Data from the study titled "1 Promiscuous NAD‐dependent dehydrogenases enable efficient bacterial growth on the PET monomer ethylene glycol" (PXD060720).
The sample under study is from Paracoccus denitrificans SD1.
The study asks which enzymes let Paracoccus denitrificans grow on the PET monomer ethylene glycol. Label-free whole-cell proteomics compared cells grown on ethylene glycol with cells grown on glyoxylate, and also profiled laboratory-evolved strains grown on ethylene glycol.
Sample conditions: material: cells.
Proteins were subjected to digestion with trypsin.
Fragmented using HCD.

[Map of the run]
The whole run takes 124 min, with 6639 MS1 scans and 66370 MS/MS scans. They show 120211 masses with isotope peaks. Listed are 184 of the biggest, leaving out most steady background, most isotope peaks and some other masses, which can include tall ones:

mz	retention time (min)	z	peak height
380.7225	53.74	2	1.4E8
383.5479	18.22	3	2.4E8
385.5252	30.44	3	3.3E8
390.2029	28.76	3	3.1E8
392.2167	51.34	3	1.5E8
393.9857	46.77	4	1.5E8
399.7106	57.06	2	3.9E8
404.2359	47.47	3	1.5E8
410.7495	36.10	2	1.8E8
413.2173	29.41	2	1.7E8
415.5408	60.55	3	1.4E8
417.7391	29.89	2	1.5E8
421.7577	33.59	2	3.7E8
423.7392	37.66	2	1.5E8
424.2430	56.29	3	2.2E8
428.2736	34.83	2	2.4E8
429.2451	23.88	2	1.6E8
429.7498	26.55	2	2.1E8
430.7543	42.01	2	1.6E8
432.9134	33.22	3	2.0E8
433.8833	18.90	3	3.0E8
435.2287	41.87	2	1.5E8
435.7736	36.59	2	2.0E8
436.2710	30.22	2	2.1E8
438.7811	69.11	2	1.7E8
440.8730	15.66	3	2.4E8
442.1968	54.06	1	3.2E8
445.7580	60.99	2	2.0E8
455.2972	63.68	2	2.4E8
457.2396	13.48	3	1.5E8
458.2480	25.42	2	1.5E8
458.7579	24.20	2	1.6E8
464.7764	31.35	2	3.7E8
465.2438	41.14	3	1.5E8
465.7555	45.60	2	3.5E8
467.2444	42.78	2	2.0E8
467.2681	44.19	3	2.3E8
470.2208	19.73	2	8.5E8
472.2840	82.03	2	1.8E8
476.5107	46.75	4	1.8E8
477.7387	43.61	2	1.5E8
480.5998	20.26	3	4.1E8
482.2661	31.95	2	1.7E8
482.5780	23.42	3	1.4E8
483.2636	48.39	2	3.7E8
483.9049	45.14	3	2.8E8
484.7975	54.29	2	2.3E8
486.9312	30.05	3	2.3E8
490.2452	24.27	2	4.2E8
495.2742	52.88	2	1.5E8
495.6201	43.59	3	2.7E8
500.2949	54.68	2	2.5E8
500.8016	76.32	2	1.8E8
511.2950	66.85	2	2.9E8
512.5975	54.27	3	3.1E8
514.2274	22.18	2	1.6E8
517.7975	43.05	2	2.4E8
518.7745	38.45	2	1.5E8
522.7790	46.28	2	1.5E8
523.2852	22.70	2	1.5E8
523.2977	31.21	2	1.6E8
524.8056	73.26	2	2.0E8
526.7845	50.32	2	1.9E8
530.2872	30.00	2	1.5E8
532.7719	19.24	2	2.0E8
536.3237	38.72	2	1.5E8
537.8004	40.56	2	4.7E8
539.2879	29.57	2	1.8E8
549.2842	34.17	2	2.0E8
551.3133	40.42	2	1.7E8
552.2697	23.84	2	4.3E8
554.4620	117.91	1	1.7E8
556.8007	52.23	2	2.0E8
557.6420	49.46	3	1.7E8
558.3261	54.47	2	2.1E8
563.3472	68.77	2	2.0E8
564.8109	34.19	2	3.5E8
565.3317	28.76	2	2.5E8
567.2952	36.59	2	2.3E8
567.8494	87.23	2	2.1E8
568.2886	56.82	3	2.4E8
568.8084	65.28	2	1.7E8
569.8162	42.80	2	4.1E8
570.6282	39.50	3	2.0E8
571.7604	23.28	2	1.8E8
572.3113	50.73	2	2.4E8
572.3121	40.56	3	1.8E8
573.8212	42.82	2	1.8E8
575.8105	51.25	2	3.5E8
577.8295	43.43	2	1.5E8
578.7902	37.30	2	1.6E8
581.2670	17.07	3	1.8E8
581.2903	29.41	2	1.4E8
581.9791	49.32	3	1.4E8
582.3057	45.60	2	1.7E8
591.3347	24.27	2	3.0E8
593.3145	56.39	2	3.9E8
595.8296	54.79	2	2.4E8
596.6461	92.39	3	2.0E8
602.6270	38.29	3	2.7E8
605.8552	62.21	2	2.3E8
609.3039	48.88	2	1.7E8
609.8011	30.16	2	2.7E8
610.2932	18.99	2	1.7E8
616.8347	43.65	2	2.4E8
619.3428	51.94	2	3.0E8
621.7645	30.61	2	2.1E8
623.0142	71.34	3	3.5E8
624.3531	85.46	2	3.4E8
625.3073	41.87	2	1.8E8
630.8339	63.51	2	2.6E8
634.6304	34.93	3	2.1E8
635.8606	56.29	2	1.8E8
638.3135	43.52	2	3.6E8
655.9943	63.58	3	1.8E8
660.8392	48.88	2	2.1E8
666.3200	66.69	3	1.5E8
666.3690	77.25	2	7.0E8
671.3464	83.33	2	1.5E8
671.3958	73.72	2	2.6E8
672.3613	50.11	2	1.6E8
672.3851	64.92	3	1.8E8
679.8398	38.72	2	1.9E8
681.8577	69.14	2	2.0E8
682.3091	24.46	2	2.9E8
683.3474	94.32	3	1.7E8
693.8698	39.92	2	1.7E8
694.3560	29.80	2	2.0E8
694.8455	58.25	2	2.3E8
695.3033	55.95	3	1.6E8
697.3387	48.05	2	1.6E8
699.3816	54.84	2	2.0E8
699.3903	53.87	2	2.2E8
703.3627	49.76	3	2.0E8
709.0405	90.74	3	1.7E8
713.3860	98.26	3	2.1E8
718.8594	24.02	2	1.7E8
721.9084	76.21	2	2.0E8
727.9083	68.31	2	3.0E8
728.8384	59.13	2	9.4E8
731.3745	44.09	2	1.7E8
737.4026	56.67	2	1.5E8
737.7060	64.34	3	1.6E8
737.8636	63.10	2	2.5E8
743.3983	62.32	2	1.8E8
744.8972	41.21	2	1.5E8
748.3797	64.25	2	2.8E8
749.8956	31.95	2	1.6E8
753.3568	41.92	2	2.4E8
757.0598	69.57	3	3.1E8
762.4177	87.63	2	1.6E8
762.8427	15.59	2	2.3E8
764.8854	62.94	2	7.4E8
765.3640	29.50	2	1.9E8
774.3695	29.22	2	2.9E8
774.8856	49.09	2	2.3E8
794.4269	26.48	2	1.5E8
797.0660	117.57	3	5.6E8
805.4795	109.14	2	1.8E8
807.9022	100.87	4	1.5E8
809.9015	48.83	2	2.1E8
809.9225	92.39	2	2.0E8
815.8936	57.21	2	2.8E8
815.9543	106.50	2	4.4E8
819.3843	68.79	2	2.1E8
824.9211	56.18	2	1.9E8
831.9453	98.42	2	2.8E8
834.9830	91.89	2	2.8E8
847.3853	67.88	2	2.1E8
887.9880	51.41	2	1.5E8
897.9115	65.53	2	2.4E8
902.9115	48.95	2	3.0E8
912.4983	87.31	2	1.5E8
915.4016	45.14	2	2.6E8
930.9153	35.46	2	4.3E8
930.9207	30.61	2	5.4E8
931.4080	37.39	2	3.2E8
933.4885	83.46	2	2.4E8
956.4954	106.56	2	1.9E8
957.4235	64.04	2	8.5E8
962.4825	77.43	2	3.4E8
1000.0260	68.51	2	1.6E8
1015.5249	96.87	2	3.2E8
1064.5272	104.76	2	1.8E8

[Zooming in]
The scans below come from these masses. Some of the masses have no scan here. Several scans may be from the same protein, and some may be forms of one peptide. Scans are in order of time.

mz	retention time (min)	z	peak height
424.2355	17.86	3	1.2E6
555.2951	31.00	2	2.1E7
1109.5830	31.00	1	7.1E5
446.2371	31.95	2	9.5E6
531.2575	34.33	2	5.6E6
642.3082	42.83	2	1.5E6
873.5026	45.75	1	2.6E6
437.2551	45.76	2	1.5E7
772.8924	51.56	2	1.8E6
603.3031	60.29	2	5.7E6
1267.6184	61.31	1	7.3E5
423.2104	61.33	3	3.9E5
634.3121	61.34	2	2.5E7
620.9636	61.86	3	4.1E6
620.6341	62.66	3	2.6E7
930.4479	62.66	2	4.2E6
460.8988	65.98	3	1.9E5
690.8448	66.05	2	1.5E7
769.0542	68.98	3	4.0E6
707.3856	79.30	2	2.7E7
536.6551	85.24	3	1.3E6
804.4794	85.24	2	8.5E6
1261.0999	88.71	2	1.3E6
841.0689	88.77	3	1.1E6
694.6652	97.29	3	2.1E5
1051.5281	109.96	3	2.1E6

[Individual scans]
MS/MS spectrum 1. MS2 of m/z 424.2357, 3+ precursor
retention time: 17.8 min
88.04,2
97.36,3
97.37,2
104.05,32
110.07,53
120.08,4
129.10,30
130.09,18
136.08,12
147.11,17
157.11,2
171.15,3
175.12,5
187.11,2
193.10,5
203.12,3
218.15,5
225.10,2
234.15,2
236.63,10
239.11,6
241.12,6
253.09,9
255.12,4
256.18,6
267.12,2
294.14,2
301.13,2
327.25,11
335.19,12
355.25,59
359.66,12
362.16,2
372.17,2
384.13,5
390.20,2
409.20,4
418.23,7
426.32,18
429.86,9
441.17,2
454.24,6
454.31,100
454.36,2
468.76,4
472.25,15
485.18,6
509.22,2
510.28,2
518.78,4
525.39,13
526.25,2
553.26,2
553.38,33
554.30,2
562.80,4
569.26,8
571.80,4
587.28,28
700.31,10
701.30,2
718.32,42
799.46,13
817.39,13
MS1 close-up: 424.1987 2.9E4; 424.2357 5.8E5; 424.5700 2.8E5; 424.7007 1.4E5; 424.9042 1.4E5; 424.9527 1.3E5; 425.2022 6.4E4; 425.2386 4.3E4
Proposed peptide: RVVVVMDHTSK
ID confidence: 0.99
Not ruled out: none
Source protein: Butyryl-CoA:acetate CoA transferase (Pden_4684, A1BB51)
Fragment matches:
- 88.04: immonium D
- 104.05: immonium M
- 110.07: immonium H
- 120.08: b2-NH3^2
- 129.10: y1-H2O
- 130.09: y1-NH3
- 147.11: y1
- 225.10: internal-DH-CO
- 234.15: y2
- 236.63: y4^2
- 239.11: internal-HT
- 253.09: internal-DH
- 256.18: b2
- 294.14: y5^2
- 327.25: a3
- 335.19: y3
- 355.25: b3
- 359.66: y6^2
- 384.13: internal-MDH
- 409.20: y7^2
- 418.23: prec-H2O^3
- 426.32: a4
- 441.17: internal-DHTS
- 454.24: y4-H2O
- 454.31: b4
- 468.76: b8^2
- 472.25: y4
- 485.18: internal-MDHT
- 510.28: b9-H2O^2
- 525.39: a5
- 553.38: b5
- 562.80: b10^2
- 569.26: y5-H2O
- 587.28: y5
- 700.31: y6-H2O
- 701.30: y6-NH3
- 718.32: y6
- 817.39: y7

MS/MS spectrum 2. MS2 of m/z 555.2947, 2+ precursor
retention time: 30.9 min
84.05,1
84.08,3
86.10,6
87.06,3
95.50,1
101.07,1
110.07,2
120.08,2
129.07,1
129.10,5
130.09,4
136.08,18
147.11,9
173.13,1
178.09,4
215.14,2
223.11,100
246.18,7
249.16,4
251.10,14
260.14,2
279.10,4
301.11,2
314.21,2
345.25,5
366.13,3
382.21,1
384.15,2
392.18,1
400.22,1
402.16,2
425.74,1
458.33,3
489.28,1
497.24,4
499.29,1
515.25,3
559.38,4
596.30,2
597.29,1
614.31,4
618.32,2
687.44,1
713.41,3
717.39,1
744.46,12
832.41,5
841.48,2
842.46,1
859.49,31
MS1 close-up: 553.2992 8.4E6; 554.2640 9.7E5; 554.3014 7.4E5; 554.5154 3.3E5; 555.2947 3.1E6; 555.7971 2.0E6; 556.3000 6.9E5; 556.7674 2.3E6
Proposed peptide: SYDGQTLVVK
ID confidence: 0.99
Not ruled out: none
Source protein: Spermidine/putrescine import ATP-binding protein PotA (potA, A1B401)
Fragment matches:
- 84.05: immonium Q-NH3
- 84.08: immonium K-NH3
- 86.10: immonium L/I
- 101.07: immonium Q
- 129.10: y1-H2O
- 130.09: y1-NH3
- 136.08: immonium Y
- 147.11: y1
- 215.14: internal-TL
- 223.11: a2
- 246.18: y2
- 251.10: b2
- 279.10: internal-YD
- 301.11: internal-DGQ
- 314.21: internal-TLV
- 345.25: y3
- 366.13: b3
- 400.22: internal-GQTL
- 402.16: internal-DGQT
- 458.33: y4
- 559.38: y5
- 687.44: y6
- 744.46: y7
- 841.48: y8-H2O
- 842.46: y8-NH3
- 859.49: y8

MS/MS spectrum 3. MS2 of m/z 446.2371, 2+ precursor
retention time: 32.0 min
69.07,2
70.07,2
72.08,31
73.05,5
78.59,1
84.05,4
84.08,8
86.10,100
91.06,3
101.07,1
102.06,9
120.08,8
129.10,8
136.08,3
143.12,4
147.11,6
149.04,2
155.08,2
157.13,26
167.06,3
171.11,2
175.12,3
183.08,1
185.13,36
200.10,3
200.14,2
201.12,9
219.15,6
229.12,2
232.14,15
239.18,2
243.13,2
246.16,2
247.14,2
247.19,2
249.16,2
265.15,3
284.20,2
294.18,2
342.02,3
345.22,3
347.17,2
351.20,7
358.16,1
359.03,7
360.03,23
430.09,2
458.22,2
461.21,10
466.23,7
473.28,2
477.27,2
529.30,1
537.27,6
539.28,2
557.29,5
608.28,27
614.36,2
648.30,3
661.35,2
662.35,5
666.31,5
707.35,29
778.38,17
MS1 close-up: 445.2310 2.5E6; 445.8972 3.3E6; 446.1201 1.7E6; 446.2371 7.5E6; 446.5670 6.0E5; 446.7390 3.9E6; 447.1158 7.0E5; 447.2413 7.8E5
Proposed peptide: IAVFNDGR
ID confidence: 0.99
Not ruled out: none
Source protein: Spermidine/putrescine import ATP-binding protein PotA (potA, A1B401)
Fragment matches:
- 72.08: immonium V
- 86.10: immonium L/I
- 120.08: immonium F
- 143.12: internal-AV-CO
- 157.13: a2
- 171.11: internal-AV
- 175.12: y1
- 185.13: b2
- 219.15: internal-VF-CO
- 232.14: y2
- 247.14: internal-VF
- 284.20: b3
- 347.17: y3
- 461.21: y4
- 608.28: y5
- 707.35: y6
- 778.38: y7

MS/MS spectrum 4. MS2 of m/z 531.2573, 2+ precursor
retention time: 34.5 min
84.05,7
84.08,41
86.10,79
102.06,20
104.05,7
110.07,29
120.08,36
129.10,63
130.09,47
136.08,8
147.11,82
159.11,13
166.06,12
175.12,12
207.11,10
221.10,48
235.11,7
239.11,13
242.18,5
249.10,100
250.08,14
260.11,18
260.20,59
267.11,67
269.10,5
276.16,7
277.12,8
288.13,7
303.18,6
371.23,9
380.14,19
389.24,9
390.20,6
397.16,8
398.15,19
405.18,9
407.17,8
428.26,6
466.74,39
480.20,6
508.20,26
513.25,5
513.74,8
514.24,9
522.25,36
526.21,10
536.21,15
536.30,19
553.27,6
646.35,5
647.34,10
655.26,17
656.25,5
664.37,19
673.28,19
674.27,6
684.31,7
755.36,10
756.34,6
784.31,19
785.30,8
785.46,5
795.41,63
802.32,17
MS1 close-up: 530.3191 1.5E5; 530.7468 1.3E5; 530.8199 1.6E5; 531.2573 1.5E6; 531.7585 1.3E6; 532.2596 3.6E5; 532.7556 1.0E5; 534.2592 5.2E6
Proposed peptide: EHMQFEIK
ID confidence: 0.99
Not ruled out: none
Source protein: Spermidine/putrescine import ATP-binding protein PotA (potA, A1B401)
Fragment matches:
- 84.05: immonium E-H2O
- 84.08: immonium K-NH3
- 86.10: immonium L/I
- 102.06: a1
- 104.05: immonium M
- 110.07: immonium H
- 120.08: immonium F
- 129.10: y1-H2O
- 130.09: y1-NH3
- 147.11: y1
- 239.11: a2
- 242.18: y2-H2O
- 249.10: b2-H2O
- 260.11: internal-MQ
- 260.20: y2
- 267.11: b2
- 269.10: internal-HM
- 277.12: internal-FE
- 371.23: y3-H2O
- 380.14: b3-H2O
- 389.24: y3
- 390.20: internal-FEI
- 397.16: internal-HMQ
- 398.15: b3
- 405.18: internal-QFE
- 407.17: internal-MQF
- 466.74: y7^2
- 508.20: b4-H2O
- 522.25: prec-H2O^2
- 526.21: b4
- 536.30: y4
- 647.34: y5-NH3
- 655.26: b5-H2O
- 656.25: b5-NH3
- 664.37: y5
- 673.28: b5
- 784.31: b6-H2O
- 785.30: b6-NH3
- 795.41: y6
- 802.32: b6

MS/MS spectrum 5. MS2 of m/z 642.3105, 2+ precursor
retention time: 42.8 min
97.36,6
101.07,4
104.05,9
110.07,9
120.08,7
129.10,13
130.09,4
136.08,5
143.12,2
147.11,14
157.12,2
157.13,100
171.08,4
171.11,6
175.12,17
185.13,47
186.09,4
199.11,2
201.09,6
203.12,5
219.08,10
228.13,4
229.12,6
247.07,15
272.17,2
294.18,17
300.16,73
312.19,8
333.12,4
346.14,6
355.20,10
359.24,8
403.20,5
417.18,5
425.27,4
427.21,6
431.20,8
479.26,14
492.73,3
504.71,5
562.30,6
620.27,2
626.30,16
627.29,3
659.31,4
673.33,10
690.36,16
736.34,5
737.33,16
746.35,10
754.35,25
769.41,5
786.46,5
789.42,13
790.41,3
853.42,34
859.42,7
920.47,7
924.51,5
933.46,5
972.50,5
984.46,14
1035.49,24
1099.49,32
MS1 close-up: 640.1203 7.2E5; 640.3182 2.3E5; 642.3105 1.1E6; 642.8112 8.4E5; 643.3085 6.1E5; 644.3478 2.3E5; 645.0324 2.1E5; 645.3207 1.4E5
Proposed peptide: ALDMVQM[Oxidation]GQFK
ID confidence: 0.99
Not ruled out: none
Source protein: Spermidine/putrescine import ATP-binding protein PotA (potA, A1B401)
Fragment matches:
- 101.07: immonium Q
- 104.05: immonium M
- 120.08: immonium F
- 129.10: y1-H2O
- 130.09: y1-NH3
- 147.11: y1
- 157.13: a2
- 185.13: b2
- 186.09: internal-GQ
- 219.08: internal-DM-CO
- 228.13: internal-VQ
- 229.12: internal-LD
- 247.07: internal-DM
- 294.18: y2
- 300.16: b3
- 333.12: internal-QM[Oxidation]G
- 346.14: internal-DMV
- 403.20: a4
- 427.21: y7^2
- 431.20: b4
- 479.26: y4
- 492.73: y8^2
- 562.30: y5-CH4SO
- 626.30: y5
- 690.36: y6-CH4SO
- 737.33: y6-NH3
- 754.35: y6
- 789.42: y7-CH4SO
- 853.42: y7
- 920.47: y8-CH4SO
- 984.46: y8
- 1035.49: y9-CH4SO
- 1099.49: y9
Looks chimeric with: TPLIISGPSQDR (2+), giving y1 175.12, b2 199.11, b3 312.19, b4 425.27, y6 659.31, y7 746.35, y8 859.42

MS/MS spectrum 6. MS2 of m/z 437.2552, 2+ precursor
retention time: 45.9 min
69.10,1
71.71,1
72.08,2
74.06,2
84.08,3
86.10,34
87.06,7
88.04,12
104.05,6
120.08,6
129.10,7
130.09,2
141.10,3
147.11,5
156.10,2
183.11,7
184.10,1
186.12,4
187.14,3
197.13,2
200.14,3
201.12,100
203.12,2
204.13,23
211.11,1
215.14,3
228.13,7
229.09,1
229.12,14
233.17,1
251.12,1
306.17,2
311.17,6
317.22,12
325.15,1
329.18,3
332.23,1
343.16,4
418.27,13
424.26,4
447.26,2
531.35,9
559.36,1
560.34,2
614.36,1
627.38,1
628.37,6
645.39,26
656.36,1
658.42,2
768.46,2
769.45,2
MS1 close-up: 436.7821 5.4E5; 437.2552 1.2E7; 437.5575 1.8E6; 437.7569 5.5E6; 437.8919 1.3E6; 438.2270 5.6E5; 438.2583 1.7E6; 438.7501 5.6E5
Proposed peptide: DLNLTIGK
ID confidence: 0.99
Not ruled out: none
Source protein: Spermidine/putrescine import ATP-binding protein PotA (potA, A1B401)
Fragment matches:
- 74.06: immonium T
- 84.08: immonium K-NH3
- 86.10: immonium L/I
- 87.06: immonium N
- 88.04: a1
- 129.10: y1-H2O
- 130.09: y1-NH3
- 147.11: y1
- 186.12: y2-H2O
- 187.14: internal-LT-CO
- 197.13: internal-LT-H2O
- 200.14: internal-LN-CO
- 201.12: a2
- 204.13: y2
- 211.11: b2-H2O
- 215.14: internal-LT
- 228.13: internal-LN
- 229.12: b2
- 311.17: internal-NLT-H2O
- 317.22: y3
- 325.15: b3-H2O
- 329.18: internal-NLT
- 343.16: b3
- 418.27: y4
- 531.35: y5
- 627.38: y6-H2O
- 628.37: y6-NH3
- 645.39: y6

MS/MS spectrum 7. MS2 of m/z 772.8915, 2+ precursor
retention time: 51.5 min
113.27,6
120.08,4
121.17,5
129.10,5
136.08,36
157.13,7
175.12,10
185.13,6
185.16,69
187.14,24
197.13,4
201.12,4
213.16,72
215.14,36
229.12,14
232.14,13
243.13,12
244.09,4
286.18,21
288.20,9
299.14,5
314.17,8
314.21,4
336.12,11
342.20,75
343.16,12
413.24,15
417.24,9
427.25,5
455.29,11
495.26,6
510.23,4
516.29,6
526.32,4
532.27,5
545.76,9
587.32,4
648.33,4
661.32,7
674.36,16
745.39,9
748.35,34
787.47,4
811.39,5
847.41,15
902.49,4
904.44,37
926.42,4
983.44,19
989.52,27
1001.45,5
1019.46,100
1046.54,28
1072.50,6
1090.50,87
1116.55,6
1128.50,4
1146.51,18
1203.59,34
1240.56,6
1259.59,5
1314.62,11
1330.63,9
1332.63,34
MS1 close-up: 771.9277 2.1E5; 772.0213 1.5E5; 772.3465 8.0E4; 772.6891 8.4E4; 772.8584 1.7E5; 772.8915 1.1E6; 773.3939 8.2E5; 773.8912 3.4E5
Proposed peptide: IVELADGVSEDELR
ID confidence: 0.99
Not ruled out: none
Source protein: Butyryl-CoA:acetate CoA transferase (Pden_4684, A1BB51)
Fragment matches:
- 157.13: internal-LA-CO
- 175.12: y1
- 185.13: internal-LA
- 185.16: a2
- 201.12: internal-VE-CO
- 213.16: b2
- 215.14: internal-EL-CO
- 229.12: internal-VE
- 243.13: internal-EL
- 244.09: internal-ADG
- 288.20: y2
- 314.17: internal-ELA
- 314.21: a3
- 342.20: b3
- 343.16: internal-ADGV
- 413.24: internal-VELA
- 417.24: y3
- 455.29: b4
- 510.23: y9^2
- 526.32: b5
- 532.27: y4
- 545.76: y10^2
- 661.32: y5
- 748.35: y6
- 847.41: y7
- 904.44: y8
- 1001.45: y9-H2O
- 1019.46: y9
- 1072.50: y10-H2O
- 1090.50: y10
- 1203.59: y11
- 1314.62: y12-H2O
- 1332.63: y12

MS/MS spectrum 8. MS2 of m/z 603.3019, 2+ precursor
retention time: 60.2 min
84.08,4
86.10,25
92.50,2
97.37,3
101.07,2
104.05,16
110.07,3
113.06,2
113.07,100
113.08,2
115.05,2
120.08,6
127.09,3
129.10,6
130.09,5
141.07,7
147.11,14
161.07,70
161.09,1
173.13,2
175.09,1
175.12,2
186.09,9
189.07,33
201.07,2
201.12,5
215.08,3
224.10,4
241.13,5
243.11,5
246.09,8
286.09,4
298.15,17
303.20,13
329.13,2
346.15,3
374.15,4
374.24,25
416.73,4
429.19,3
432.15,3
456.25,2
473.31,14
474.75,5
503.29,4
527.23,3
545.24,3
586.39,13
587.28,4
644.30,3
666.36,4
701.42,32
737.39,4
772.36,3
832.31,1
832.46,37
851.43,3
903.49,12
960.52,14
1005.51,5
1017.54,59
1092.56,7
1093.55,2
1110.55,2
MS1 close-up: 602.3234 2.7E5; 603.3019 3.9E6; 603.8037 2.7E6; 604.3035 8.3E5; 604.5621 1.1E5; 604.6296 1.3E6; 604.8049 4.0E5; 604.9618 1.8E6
Proposed peptide: GMGGAMDLVAGVK
ID confidence: 0.99
Not ruled out: none
Source protein: Butyryl-CoA:acetate CoA transferase (Pden_4684, A1BB51)
Fragment matches:
- 84.08: immonium K-NH3
- 86.10: immonium L/I
- 104.05: immonium M
- 115.05: internal-GG
- 129.10: y1-H2O
- 130.09: y1-NH3
- 147.11: y1
- 161.07: a2
- 186.09: internal-GGA
- 189.07: b2
- 246.09: b3
- 303.20: y3
- 346.15: a5
- 374.15: b5
- 374.24: y4
- 416.73: y8^2
- 473.31: y5
- 586.39: y6
- 701.42: y7
- 832.46: y8
- 903.49: y9
- 960.52: y10
- 1017.54: y11
Looks chimeric with: ISGPNAYGWLK (2+), giving b2 201.12, y4 503.29, y5 666.36, y7 851.43, y9 1005.51

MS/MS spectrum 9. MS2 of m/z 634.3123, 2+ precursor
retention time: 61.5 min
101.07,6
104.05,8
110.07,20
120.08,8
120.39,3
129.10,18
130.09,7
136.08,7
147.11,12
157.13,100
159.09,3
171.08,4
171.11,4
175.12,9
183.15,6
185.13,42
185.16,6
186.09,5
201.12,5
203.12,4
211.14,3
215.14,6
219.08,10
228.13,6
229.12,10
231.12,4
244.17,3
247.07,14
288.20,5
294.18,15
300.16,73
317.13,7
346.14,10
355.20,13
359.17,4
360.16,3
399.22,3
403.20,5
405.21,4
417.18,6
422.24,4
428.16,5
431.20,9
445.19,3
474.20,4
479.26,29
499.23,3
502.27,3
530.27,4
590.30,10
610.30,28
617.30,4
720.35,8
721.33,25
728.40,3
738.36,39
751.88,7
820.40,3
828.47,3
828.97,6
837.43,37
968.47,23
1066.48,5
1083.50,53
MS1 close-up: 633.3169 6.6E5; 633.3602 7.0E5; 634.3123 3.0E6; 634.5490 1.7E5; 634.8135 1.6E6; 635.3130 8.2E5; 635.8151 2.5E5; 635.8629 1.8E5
Compared with scan 5, the neutral mass is about 16.00 Da lighter. Recurring here: that scan's b2, b3, b4, y1, y2 and y4. Shifted by that mass: scan 5's y5 to 610.30, y6 to 738.36, y7 to 837.43, y8 to 968.47, y9 to 1083.50.
Proposed peptide: ALDMVQMGQFK
ID confidence: 0.99
Not ruled out: none
Source protein: Spermidine/putrescine import ATP-binding protein PotA (potA, A1B401)
Fragment matches:
- 101.07: immonium Q
- 104.05: immonium M
- 120.08: immonium F
- 129.10: y1-H2O
- 130.09: y1-NH3
- 147.11: y1
- 157.13: a2
- 185.13: b2
- 186.09: internal-GQ
- 201.12: internal-LD-CO
- 203.12: internal-MV-CO
- 219.08: internal-DM-CO
- 228.13: internal-VQ
- 229.12: internal-LD
- 231.12: internal-MV
- 247.07: internal-DM
- 294.18: y2
- 300.16: b3
- 317.13: internal-QMG
- 346.14: internal-DMV
- 359.17: internal-MVQ
- 360.16: internal-LDM
- 403.20: a4
- 405.21: y3-NH3
- 422.24: y3
- 431.20: b4
- 445.19: internal-QMGQ
- 474.20: internal-DMVQ
- 479.26: y4
- 502.27: a5
- 530.27: b5
- 610.30: y5
- 721.33: y6-NH3
- 738.36: y6
- 820.40: y7-NH3
- 837.43: y7
- 968.47: y8
- 1066.48: y9-NH3
- 1083.50: y9

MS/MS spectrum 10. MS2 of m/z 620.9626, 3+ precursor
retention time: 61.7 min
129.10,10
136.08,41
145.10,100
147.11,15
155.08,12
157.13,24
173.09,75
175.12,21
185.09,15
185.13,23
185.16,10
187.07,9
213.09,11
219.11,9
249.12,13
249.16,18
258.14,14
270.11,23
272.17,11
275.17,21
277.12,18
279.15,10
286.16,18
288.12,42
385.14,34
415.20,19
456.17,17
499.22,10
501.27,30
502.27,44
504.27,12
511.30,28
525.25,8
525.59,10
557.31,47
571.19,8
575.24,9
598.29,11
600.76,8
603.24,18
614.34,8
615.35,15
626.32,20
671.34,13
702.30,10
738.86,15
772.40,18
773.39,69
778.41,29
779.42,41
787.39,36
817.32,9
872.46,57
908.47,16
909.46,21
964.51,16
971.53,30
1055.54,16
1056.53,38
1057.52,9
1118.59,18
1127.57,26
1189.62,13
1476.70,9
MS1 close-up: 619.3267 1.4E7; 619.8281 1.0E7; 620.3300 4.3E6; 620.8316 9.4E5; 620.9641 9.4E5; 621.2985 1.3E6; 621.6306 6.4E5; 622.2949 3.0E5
Proposed peptide: TADPGN[Deamidated]DAFVVFDHVQK
ID confidence: 0.95
Not ruled out: none
Source protein: Spermidine/putrescine import ATP-binding protein PotA (potA, A1B401)
Fragment matches:
- 129.10: y1-H2O
- 145.10: a2
- 147.11: y1
- 155.08: b2-H2O
- 173.09: b2
- 185.09: internal-DP-CO
- 187.07: internal-AD
- 213.09: internal-DP
- 219.11: internal-AF
- 258.14: y2-NH3
- 270.11: b3-H2O
- 275.17: y2
- 288.12: b3
- 385.14: internal-DPGN[Deamidated]
- 456.17: internal-PGN[Deamidated]DA
- 511.30: y4
- 603.24: internal-PGN[Deamidated]DAF
- 626.32: y5
- 738.86: y13^2
- 773.39: y6
- 787.39: y14^2
- 872.46: y7
- 971.53: y8
- 1118.59: y9
- 1189.62: y10
- 1476.70: y13

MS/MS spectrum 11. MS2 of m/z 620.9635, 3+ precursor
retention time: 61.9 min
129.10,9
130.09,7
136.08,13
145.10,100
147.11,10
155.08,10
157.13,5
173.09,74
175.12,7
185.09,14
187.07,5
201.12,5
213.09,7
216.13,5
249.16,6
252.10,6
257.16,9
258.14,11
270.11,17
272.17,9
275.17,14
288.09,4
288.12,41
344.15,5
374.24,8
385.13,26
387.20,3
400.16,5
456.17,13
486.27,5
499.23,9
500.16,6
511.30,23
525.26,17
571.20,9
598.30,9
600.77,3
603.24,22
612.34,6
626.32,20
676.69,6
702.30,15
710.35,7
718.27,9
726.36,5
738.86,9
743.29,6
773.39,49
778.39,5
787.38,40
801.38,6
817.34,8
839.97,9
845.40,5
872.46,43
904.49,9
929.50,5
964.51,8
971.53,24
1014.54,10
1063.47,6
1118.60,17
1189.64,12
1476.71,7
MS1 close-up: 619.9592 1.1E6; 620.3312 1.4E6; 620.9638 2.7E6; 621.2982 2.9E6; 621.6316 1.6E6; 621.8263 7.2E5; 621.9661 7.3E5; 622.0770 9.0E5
The same precursor as scan 10 and at about the same time. Recurring here: that scan's y6, y7, y8, y9, y10, y13, y13^2 and y14^2.
Proposed peptide: TADPGN[Deamidated]DAFVVFDHVQK
ID confidence: 0.95
Not ruled out: none
Source protein: Spermidine/putrescine import ATP-binding protein PotA (potA, A1B401)
Fragment matches:
- 129.10: y1-H2O
- 130.09: y1-NH3
- 145.10: a2
- 147.11: y1
- 155.08: b2-H2O
- 173.09: b2
- 185.09: internal-DP-CO
- 187.07: internal-AD
- 213.09: internal-DP
- 257.16: y2-H2O
- 258.14: y2-NH3
- 270.11: b3-H2O
- 275.17: y2
- 288.12: b3
- 374.24: y3
- 385.13: internal-DPGN[Deamidated]
- 387.20: y6^2
- 400.16: internal-FDH
- 456.17: internal-PGN[Deamidated]DA
- 486.27: y8^2
- 499.23: internal-VFDH
- 511.30: y4
- 525.26: y14^3
- 603.24: internal-PGN[Deamidated]DAF
- 626.32: y5
- 710.35: y12^2
- 738.86: y13^2
- 743.29: b8
- 773.39: y6
- 778.39: y14-H2O^2
- 787.38: y14^2
- 872.46: y7
- 971.53: y8
- 1118.60: y9
- 1189.64: y10
- 1476.71: y13

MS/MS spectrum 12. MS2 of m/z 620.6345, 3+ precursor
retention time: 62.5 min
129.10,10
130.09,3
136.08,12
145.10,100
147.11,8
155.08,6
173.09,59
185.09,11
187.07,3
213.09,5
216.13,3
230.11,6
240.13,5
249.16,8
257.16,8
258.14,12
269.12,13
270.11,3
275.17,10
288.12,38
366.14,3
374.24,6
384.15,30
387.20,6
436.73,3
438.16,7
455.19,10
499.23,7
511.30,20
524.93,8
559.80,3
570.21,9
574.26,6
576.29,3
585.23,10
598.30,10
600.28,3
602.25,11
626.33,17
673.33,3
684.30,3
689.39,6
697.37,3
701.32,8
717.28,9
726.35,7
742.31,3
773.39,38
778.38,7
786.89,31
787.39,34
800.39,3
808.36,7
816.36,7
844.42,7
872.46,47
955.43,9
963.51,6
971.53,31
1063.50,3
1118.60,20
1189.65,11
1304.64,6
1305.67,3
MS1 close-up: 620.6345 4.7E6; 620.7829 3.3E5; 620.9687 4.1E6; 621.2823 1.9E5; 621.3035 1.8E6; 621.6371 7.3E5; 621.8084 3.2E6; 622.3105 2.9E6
Against scan 10, the neutral mass is about 0.98 Da lighter. Shared peaks include scan 10's y1, y2, y4, y5, y6, y7, y8 and y9. Shifted by that mass, divided by the ion's charge: scan 10's y14^2 to 786.89.
Proposed peptide: TADPGNDAFVVFDHVQK
ID confidence: 0.99
Not ruled out: none
Source protein: Spermidine/putrescine import ATP-binding protein PotA (potA, A1B401)
Fragment matches:
- 129.10: y1-H2O
- 130.09: y1-NH3
- 145.10: a2
- 147.11: y1
- 155.08: b2-H2O
- 173.09: b2
- 185.09: internal-DP-CO
- 187.07: internal-AD
- 213.09: internal-DP
- 257.16: y2-H2O
- 258.14: y2-NH3
- 269.12: internal-PGN
- 270.11: b3-H2O
- 275.17: y2
- 288.12: b3
- 374.24: y3
- 384.15: internal-DPGN
- 387.20: y6^2
- 436.73: y7^2
- 455.19: internal-PGNDA
- 499.23: internal-VFDH
- 511.30: y4
- 524.93: y14^3
- 559.80: y9^2
- 602.25: internal-PGNDAF
- 626.33: y5
- 742.31: b8
- 773.39: y6
- 778.38: y14-NH3^2
- 786.89: y14^2
- 787.39: y14^2+i
- 872.46: y7
- 971.53: y8
- 1118.60: y9

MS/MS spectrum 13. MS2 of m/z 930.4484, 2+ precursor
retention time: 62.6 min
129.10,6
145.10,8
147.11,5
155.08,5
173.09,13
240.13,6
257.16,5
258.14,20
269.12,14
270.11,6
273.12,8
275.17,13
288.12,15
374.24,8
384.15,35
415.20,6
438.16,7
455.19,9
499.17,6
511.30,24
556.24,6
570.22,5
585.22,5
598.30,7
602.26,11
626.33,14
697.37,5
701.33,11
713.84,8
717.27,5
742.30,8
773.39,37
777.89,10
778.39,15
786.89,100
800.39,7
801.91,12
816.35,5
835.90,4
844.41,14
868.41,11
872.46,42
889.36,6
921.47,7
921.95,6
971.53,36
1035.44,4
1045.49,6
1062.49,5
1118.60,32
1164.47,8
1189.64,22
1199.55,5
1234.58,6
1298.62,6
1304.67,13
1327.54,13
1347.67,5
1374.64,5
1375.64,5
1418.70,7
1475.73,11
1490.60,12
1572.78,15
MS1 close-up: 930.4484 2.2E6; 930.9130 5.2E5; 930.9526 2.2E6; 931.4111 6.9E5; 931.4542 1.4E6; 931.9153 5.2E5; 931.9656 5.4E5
Same neutral mass as scan 12, at another charge and at about the same time. Recurring here: scan 12's y3, y4, y5, y6, y7, y8, y9 and y14^2.
Proposed peptide: TADPGNDAFVVFDHVQK
ID confidence: 0.99
Not ruled out: none
Source protein: Spermidine/putrescine import ATP-binding protein PotA (potA, A1B401)
Fragment matches:
- 129.10: y1-H2O
- 145.10: a2
- 147.11: y1
- 155.08: b2-H2O
- 173.09: b2
- 257.16: y2-H2O
- 258.14: y2-NH3
- 269.12: internal-PGN
- 270.11: b3-H2O
- 275.17: y2
- 288.12: b3
- 374.24: y3
- 384.15: internal-DPGN
- 455.19: internal-PGNDA
- 511.30: y4
- 556.24: b6
- 602.26: internal-PGNDAF
- 626.33: y5
- 742.30: b8
- 773.39: y6
- 777.89: y14-H2O^2
- 778.39: y14-NH3^2
- 786.89: y14^2
- 835.90: y15-NH3^2
- 844.41: y15^2
- 872.46: y7
- 889.36: b9
- 971.53: y8
- 1118.60: y9
- 1189.64: y10
- 1234.58: b12
- 1304.67: y11
- 1418.70: y12
- 1475.73: y13
- 1572.78: y14

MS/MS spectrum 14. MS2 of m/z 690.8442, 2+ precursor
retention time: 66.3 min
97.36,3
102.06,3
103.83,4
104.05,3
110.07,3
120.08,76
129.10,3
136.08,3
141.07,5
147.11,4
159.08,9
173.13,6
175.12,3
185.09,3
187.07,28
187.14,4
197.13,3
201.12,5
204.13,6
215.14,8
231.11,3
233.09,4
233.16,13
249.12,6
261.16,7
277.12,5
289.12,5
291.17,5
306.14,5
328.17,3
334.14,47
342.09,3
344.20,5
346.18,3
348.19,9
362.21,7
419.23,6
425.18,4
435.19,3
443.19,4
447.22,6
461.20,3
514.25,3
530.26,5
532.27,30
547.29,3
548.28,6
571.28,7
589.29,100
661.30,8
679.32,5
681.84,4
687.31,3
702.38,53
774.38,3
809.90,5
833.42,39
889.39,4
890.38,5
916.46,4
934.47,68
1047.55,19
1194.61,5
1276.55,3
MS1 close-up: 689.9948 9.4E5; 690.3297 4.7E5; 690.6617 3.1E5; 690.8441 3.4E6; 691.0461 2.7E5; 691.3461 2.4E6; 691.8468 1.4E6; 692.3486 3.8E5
Proposed peptide: GEFLTMLGPSGSGK
ID confidence: 0.99
Not ruled out: none
Source protein: Spermidine/putrescine import ATP-binding protein PotA (potA, A1B401)
Fragment matches:
- 102.06: immonium E
- 104.05: immonium M
- 120.08: immonium F
- 129.10: y1-H2O
- 147.11: y1
- 159.08: a2
- 185.09: internal-PS
- 187.07: b2
- 187.14: internal-LT-CO
- 197.13: internal-LT-H2O
- 204.13: y2
- 215.14: internal-LT
- 233.09: internal-TM
- 233.16: internal-FL-CO
- 249.12: internal-EF-CO
- 261.16: internal-FL
- 277.12: internal-EF
- 291.17: y3
- 306.14: a3
- 328.17: internal-LTM-H2O
- 334.14: b3
- 344.20: internal-FLT-H2O
- 346.18: internal-LTM
- 348.19: y4
- 362.21: internal-FLT
- 419.23: a4
- 447.22: b4
- 530.26: b5-H2O
- 532.27: y6
- 571.28: y7-H2O
- 589.29: y7
- 661.30: b6-H2O
- 679.32: b6
- 681.84: prec-H2O^2
- 702.38: y8
- 774.38: b7-H2O
- 833.42: y9
- 916.46: y10-H2O
- 934.47: y10
- 1047.55: y11
- 1194.61: y12

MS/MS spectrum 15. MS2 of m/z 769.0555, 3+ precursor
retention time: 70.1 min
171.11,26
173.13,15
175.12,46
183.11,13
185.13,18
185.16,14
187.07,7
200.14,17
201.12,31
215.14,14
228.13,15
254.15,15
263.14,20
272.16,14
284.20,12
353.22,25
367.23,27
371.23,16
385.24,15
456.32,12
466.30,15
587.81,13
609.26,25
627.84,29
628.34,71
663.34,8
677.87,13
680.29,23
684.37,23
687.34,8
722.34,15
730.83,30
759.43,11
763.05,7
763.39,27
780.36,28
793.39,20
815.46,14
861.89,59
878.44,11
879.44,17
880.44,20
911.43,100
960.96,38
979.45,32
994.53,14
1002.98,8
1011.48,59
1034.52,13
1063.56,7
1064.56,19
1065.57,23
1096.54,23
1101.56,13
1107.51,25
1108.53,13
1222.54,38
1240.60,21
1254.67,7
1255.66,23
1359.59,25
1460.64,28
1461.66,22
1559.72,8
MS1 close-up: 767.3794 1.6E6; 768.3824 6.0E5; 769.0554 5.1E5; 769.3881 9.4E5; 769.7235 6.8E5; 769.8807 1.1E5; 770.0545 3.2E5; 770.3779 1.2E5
Proposed peptide: LGITVVYVTHDQGEALTMSDR
ID confidence: 0.80
Not ruled out: IGITVVYVTHDQGEALTMSDR - 0.20
Mass alone cannot separate the I and L versions.
Source protein: Spermidine/putrescine import ATP-binding protein PotA (potA, A1B401)
Fragment matches under the best match:
- 171.11: b2
- 173.13: internal-TV-CO
- 175.12: y1
- 183.11: internal-TV-H2O
- 185.13: internal-AL
- 187.07: internal-GE
- 201.12: internal-TV
- 215.14: internal-IT
- 254.15: internal-GIT-H2O
- 263.14: internal-VY
- 272.16: internal-GIT
- 284.20: b3
- 367.23: b4-H2O
- 371.23: internal-GITV
- 385.24: b4
- 466.30: b5-H2O
- 609.26: y5
- 680.29: y12^2
- 722.34: y6
- 730.83: y13^2
- 763.05: prec-H2O^3
- 780.36: y14^2
- 793.39: y7
- 861.89: y15^2
- 911.43: y16^2
- 960.96: y17^2
- 979.45: y9
- 1002.98: y18-NH3^2
- 1011.48: y18^2
- 1096.54: y20^2
- 1107.51: y10
- 1222.54: y11
- 1359.59: y12
- 1460.64: y13
- 1559.72: y14

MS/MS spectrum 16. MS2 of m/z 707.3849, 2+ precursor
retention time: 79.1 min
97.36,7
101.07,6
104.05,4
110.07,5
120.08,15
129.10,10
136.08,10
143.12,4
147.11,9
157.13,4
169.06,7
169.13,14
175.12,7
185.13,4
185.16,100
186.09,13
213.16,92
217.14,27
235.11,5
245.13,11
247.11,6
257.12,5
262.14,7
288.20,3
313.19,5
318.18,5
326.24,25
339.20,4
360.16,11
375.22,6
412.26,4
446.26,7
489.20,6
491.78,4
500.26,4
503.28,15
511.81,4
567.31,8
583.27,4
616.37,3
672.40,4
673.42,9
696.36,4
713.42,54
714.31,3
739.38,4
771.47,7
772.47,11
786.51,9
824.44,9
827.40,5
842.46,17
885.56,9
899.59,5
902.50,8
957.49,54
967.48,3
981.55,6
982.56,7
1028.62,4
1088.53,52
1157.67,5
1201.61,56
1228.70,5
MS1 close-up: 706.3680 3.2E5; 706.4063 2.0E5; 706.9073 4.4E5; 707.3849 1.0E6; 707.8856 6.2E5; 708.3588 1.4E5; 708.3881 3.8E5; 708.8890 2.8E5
Proposed peptide: LVLMDEPLGALDK
ID confidence: 0.99
Not ruled out: none
Source protein: Spermidine/putrescine import ATP-binding protein PotA (potA, A1B401)
Fragment matches:
- 104.05: immonium M
- 129.10: y1-H2O
- 147.11: y1
- 157.13: internal-AL-CO
- 185.13: internal-AL
- 185.16: a2
- 213.16: b2
- 217.14: internal-LM-CO
- 245.13: internal-LM
- 262.14: y2
- 326.24: b3
- 339.20: internal-PLGA
- 360.16: internal-LMD
- 375.22: y3
- 446.26: y4
- 489.20: internal-LMDE
- 567.31: internal-PLGALD
- 616.37: y6
- 713.42: y7
- 824.44: y8-H2O
- 842.46: y8
- 957.49: y9
- 1088.53: y10
- 1201.61: y11

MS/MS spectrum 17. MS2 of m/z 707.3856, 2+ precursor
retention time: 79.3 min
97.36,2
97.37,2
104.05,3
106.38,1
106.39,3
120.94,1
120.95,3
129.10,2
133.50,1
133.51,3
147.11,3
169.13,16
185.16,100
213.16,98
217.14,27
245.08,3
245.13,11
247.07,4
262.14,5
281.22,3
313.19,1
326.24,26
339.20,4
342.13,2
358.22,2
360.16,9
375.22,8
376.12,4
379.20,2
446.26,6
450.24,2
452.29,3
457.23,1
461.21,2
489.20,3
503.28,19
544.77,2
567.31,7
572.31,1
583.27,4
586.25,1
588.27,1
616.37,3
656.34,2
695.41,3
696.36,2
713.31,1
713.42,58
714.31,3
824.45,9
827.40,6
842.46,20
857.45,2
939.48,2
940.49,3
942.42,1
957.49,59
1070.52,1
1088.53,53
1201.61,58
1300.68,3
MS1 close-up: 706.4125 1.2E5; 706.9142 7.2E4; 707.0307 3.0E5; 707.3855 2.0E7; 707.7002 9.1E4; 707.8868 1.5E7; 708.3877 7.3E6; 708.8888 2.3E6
The same precursor as scan 16 and at about the same time. The peaks in common include scan 16's y3, y4, y6, y7, y8, y9, y10 and y11.
Proposed peptide: LVLMDEPLGALDK
ID confidence: 0.99
Not ruled out: none
Source protein: Spermidine/putrescine import ATP-binding protein PotA (potA, A1B401)
Fragment matches:
- 104.05: immonium M
- 129.10: y1-H2O
- 147.11: y1
- 185.16: a2
- 213.16: b2
- 217.14: internal-LM-CO
- 245.08: internal-DE
- 245.13: internal-LM
- 247.07: internal-MD
- 262.14: y2
- 326.24: b3
- 339.20: internal-PLGA
- 342.13: internal-DEP
- 360.16: internal-LMD
- 375.22: y3
- 376.12: internal-MDE
- 446.26: y4
- 452.29: internal-PLGAL
- 489.20: internal-LMDE
- 503.28: y5
- 544.77: y10^2
- 567.31: internal-PLGALD
- 572.31: b5
- 616.37: y6
- 695.41: y7-H2O
- 713.42: y7
- 824.45: y8-H2O
- 842.46: y8
- 939.48: y9-H2O
- 957.49: y9
- 1070.52: y10-H2O
- 1088.53: y10
- 1201.61: y11
- 1300.68: y12

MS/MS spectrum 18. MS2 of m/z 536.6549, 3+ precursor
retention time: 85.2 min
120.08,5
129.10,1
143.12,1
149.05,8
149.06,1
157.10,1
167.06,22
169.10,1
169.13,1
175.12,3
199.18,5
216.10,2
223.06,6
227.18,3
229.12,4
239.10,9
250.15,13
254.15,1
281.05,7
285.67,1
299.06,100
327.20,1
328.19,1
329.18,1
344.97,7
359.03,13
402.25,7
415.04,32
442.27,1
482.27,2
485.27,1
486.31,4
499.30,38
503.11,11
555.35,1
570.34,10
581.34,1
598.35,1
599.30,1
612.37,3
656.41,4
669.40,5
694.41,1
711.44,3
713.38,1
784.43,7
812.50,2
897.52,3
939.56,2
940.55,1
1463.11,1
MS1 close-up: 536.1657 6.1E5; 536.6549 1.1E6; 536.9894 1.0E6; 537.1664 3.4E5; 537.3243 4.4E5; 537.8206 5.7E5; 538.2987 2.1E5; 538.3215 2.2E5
Proposed peptide: IITNLGVLDVAPGGLR
ID confidence: 0.99
Not ruled out: none
Source protein: Butyryl-CoA:acetate CoA transferase (Pden_4684, A1BB51)
Fragment matches:
- 175.12: y1
- 199.18: a2
- 227.18: b2
- 250.15: y5^2
- 285.67: y6^2
- 328.19: internal-VLD
- 329.18: internal-ITN
- 402.25: y4
- 442.27: b4
- 482.27: y5-NH3
- 499.30: y5
- 555.35: b5
- 570.34: y6
- 612.37: b6
- 669.40: y7
- 694.41: b7-NH3
- 711.44: b7
- 784.43: y8
- 897.52: y9
- 939.56: b9

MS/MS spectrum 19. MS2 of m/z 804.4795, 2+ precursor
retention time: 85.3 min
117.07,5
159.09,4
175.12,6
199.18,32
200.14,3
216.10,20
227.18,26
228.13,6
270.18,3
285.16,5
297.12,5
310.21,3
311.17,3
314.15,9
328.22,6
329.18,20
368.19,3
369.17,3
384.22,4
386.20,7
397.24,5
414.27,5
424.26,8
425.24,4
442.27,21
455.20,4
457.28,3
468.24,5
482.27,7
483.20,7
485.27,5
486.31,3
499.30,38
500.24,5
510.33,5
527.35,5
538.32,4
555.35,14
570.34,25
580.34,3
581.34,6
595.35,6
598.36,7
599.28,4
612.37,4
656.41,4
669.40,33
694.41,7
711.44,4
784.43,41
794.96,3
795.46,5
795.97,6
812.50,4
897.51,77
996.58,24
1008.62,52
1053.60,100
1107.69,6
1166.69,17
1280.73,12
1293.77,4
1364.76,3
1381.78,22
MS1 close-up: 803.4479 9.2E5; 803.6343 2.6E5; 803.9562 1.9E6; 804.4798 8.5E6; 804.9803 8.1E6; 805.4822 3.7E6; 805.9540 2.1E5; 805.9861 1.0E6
Same neutral mass as scan 18, in a different charge state and at about the same time. Recurring here: that scan's b6, b7, y1, y5, y6, y7, y8 and y9.
Proposed peptide: IITNLGVLDVAPGGLR
ID confidence: 0.99
Not ruled out: none
Source protein: Butyryl-CoA:acetate CoA transferase (Pden_4684, A1BB51)
Fragment matches:
- 175.12: y1
- 199.18: a2
- 200.14: internal-NL-CO
- 216.10: internal-TN
- 227.18: b2
- 228.13: internal-NL
- 270.18: internal-LGV
- 285.16: internal-NLG
- 310.21: b3-H2O
- 311.17: internal-ITN-H2O
- 328.22: b3
- 329.18: internal-ITN
- 384.22: internal-NLGV
- 386.20: internal-TNLG
- 414.27: a4
- 424.26: b4-H2O
- 425.24: b4-NH3
- 442.27: b4
- 482.27: y5-NH3
- 499.30: y5
- 527.35: a5
- 538.32: b5-NH3
- 555.35: b5
- 570.34: y6
- 595.35: b6-NH3
- 612.37: b6
- 669.40: y7
- 694.41: b7-NH3
- 711.44: b7
- 784.43: y8
- 795.97: prec-NH3^2
- 897.51: y9
- 996.58: y10
- 1053.60: y11
- 1166.69: y12
- 1280.73: y13
- 1364.76: y14-NH3
- 1381.78: y14

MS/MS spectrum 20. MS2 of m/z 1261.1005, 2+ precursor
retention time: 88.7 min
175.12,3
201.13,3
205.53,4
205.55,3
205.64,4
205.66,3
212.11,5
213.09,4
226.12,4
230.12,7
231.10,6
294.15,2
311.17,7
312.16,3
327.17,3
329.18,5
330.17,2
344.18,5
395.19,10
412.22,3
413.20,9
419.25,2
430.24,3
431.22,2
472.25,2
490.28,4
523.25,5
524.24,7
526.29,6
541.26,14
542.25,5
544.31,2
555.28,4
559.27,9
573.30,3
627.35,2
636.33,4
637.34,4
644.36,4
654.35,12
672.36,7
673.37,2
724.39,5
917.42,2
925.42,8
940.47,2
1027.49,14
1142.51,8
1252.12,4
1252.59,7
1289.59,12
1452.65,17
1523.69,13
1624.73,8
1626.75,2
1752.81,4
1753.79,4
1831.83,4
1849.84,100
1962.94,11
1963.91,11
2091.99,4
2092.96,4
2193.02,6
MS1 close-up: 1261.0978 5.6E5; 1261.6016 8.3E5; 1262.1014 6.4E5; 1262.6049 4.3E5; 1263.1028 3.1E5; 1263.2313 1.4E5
Proposed peptide: QTVTELPQTAYFDSSESFAMIR
ID confidence: 0.99
Not ruled out: none
Source protein: Butyryl-CoA:acetate CoA transferase (Pden_4684, A1BB51)
Fragment matches:
- 212.11: b2-H2O
- 230.12: b2
- 311.17: b3-H2O
- 312.16: b3-NH3
- 329.18: b3
- 344.18: internal-TEL
- 412.22: b4-H2O
- 413.20: b4-NH3
- 419.25: y3
- 430.24: b4
- 490.28: y4
- 541.26: b5-H2O
- 542.25: b5-NH3
- 559.27: b5
- 637.34: y5
- 654.35: b6-H2O
- 672.36: b6
- 724.39: y6
- 925.42: y16^2
- 940.47: y8
- 1027.49: y9
- 1142.51: y10
- 1252.12: prec-H2O^2
- 1252.59: prec-NH3^2
- 1289.59: y11
- 1452.65: y12
- 1523.69: y13
- 1624.73: y14
- 1752.81: y15
- 1831.83: y16-H2O
- 1849.84: y16
- 1962.94: y17
- 2091.99: y18
- 2193.02: y19

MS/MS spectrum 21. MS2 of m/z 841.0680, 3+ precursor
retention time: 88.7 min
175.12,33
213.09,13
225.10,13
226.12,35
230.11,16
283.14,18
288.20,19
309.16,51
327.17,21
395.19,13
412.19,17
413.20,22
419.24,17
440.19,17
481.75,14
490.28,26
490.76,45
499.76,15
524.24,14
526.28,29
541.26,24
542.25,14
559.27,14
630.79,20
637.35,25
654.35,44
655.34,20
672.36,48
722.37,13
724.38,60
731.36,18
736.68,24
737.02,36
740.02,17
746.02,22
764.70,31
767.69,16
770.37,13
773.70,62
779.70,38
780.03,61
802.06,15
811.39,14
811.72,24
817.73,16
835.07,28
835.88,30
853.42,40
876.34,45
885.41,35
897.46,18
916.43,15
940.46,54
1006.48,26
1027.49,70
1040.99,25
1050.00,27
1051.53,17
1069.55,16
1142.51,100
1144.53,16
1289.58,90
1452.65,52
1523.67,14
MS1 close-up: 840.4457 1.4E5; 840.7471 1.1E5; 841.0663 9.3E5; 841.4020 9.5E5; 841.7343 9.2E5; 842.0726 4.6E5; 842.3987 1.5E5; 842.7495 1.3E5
The same neutral mass as scan 20, at another charge and at about the same time. Recurring here: that scan's y5, y6, y8, y9, y10, y11, y12 and y13.
Proposed peptide: QTVTELPQTAYFDSSESFAMIR
ID confidence: 0.99
Not ruled out: none
Source protein: Butyryl-CoA:acetate CoA transferase (Pden_4684, A1BB51)
Fragment matches:
- 175.12: y1
- 213.09: b2-NH3
- 226.12: internal-PQ
- 230.11: b2
- 288.20: y2
- 309.16: internal-PQT-H2O
- 327.17: internal-PQT
- 413.20: b4-NH3
- 419.24: y3
- 490.28: y4
- 541.26: b5-H2O
- 542.25: b5-NH3
- 559.27: b5
- 637.35: y5
- 654.35: b6-H2O
- 672.36: b6
- 724.38: y6
- 764.70: y20^3
- 835.07: prec-H2O^3
- 853.42: y7
- 897.46: b8
- 916.43: y16-H2O^2
- 940.46: y8
- 1027.49: y9
- 1069.55: b10
- 1142.51: y10
- 1289.58: y11
- 1452.65: y12
- 1523.67: y13

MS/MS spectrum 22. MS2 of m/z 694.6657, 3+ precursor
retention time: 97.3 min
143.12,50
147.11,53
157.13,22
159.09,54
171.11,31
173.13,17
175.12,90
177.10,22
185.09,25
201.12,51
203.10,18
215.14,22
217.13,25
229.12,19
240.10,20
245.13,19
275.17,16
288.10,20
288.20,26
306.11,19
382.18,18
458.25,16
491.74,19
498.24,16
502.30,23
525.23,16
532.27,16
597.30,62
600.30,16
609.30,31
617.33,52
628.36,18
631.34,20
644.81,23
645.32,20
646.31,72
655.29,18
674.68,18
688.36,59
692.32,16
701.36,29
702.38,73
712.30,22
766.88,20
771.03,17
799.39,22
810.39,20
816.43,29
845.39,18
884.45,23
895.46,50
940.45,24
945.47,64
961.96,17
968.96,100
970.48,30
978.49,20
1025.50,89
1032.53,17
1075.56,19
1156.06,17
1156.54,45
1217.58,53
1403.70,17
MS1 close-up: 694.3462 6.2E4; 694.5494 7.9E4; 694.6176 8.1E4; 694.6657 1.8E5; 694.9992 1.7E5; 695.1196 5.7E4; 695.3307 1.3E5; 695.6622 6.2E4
Proposed peptide: TTCLMMLAGFETATHGEIR
ID confidence: 0.90
Not ruled out: none
Source protein: Spermidine/putrescine import ATP-binding protein PotA (potA, A1B401)
Fragment matches:
- 175.12: y1
- 185.09: b2-H2O
- 203.10: b2
- 288.10: b3-H2O
- 288.20: y2
- 306.11: b3
- 498.24: y9-H2O^2
- 600.30: y11-H2O^2
- 609.30: y11^2
- 644.81: y12^2
- 701.36: y13^2
- 766.88: y14^2
- 884.45: y8
- 940.45: y17^2
- 1217.58: y11

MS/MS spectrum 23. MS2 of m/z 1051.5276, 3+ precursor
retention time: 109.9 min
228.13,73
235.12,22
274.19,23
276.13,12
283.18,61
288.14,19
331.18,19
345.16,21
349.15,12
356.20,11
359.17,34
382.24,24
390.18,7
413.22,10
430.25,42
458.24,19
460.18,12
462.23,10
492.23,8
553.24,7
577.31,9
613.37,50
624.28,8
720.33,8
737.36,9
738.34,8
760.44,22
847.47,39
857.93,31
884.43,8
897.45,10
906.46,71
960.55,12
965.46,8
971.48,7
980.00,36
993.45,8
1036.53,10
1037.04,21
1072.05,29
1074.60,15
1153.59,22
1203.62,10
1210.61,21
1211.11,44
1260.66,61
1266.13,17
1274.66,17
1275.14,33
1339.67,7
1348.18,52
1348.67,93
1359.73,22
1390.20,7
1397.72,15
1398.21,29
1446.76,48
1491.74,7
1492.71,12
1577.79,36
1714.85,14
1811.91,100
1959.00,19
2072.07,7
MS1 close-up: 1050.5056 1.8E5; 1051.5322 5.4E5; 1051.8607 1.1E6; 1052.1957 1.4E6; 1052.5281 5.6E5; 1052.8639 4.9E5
Proposed peptide: GIGMVFQNYALFPHMSVGENLSFPLEVR
ID confidence: 0.99
Not ruled out: none
Source protein: Spermidine/putrescine import ATP-binding protein PotA (potA, A1B401)
Fragment matches:
- 228.13: b3
- 235.12: internal-PH
- 274.19: y2
- 276.13: internal-FQ
- 288.14: internal-GMV
- 331.18: a4
- 349.15: internal-NYA
- 359.17: b4
- 390.18: internal-FQN
- 430.25: a5
- 458.24: b5
- 462.23: internal-NYAL
- 553.24: internal-FQNY
- 613.37: y5
- 760.44: y6
- 847.47: y7
- 857.93: y15^2
- 897.45: y16-H2O^2
- 906.46: y16^2
- 960.55: y8
- 971.48: y17-NH3^2
- 980.00: y17^2
- 993.45: b9-NH3
- 1036.53: y18^2
- 1037.04: y18^2+i
- 1072.05: y19^2
- 1074.60: y9
- 1153.59: y20^2
- 1203.62: y10
- 1210.61: y21^2
- 1211.11: y21^2+i
- 1260.66: y11
- 1266.13: y22-NH3^2
- 1274.66: y22^2
- 1339.67: y23-NH3^2
- 1348.18: y23^2
- 1348.67: y23^2+i
- 1359.73: y12
- 1397.72: y24^2
- 1398.21: y24^2+i
- 1446.76: y13
- 1491.74: y26^2
- 1577.79: y14
- 1714.85: y15
- 1811.91: y16
- 1959.00: y17
- 2072.07: y18

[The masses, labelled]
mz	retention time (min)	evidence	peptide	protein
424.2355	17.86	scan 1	RVVVVMDHTSK	Butyryl-CoA:acetate CoA transferase (A1BB51)
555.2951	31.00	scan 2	SYDGQTLVVK	potA
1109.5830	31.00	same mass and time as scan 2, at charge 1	SYDGQTLVVK	potA
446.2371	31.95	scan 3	IAVFNDGR	potA
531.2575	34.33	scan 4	EHMQFEIK	potA
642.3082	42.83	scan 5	ALDMVQM[Oxidation]GQFK	potA
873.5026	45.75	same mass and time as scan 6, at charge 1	DLNLTIGK	potA
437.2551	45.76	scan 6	DLNLTIGK	potA
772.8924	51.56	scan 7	IVELADGVSEDELR	Butyryl-CoA:acetate CoA transferase (A1BB51)
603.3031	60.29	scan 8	GMGGAMDLVAGVK	Butyryl-CoA:acetate CoA transferase (A1BB51)
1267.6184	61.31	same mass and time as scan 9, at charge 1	ALDMVQMGQFK	potA
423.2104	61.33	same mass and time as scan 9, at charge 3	ALDMVQMGQFK	potA
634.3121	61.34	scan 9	ALDMVQMGQFK	potA
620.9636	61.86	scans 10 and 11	TADPGN[Deamidated]DAFVVFDHVQK	potA
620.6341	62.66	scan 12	TADPGNDAFVVFDHVQK	potA
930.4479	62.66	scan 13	TADPGNDAFVVFDHVQK	potA
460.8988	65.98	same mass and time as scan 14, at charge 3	GEFLTMLGPSGSGK	potA
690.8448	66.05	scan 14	GEFLTMLGPSGSGK	potA
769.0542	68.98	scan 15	LGITVVYVTHDQGEALTMSDR (I or L uncertain)	potA
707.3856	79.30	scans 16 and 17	LVLMDEPLGALDK	potA
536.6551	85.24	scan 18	IITNLGVLDVAPGGLR	Butyryl-CoA:acetate CoA transferase (A1BB51)
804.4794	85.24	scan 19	IITNLGVLDVAPGGLR	Butyryl-CoA:acetate CoA transferase (A1BB51)
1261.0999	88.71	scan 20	QTVTELPQTAYFDSSESFAMIR	Butyryl-CoA:acetate CoA transferase (A1BB51)
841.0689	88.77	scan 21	QTVTELPQTAYFDSSESFAMIR	Butyryl-CoA:acetate CoA transferase (A1BB51)
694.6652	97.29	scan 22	TTCLMMLAGFETATHGEIR	potA
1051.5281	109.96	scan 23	GIGMVFQNYALFPHMSVGENLSFPLEVR	potA

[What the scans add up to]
- Scans 1, 7, 8, 18, 19, 20 and 21: 5 peptides of Butyryl-CoA:acetate CoA transferase (Pden_4684, A1BB51). These scans cover residues 77-98, 130-153 and 176-205 of its 214 residues.
- Scans 2, 3, 4, 5, 6, 9, 10, 11, 12, 13, 14, 15, 16, 17, 22 and 23: 11 peptides of Spermidine/putrescine import ATP-binding protein PotA (potA, A1B401). These scans cover residues 2-69, 84-111, 125-135, 162-174, 178-185 and 191-219 of its 367 residues.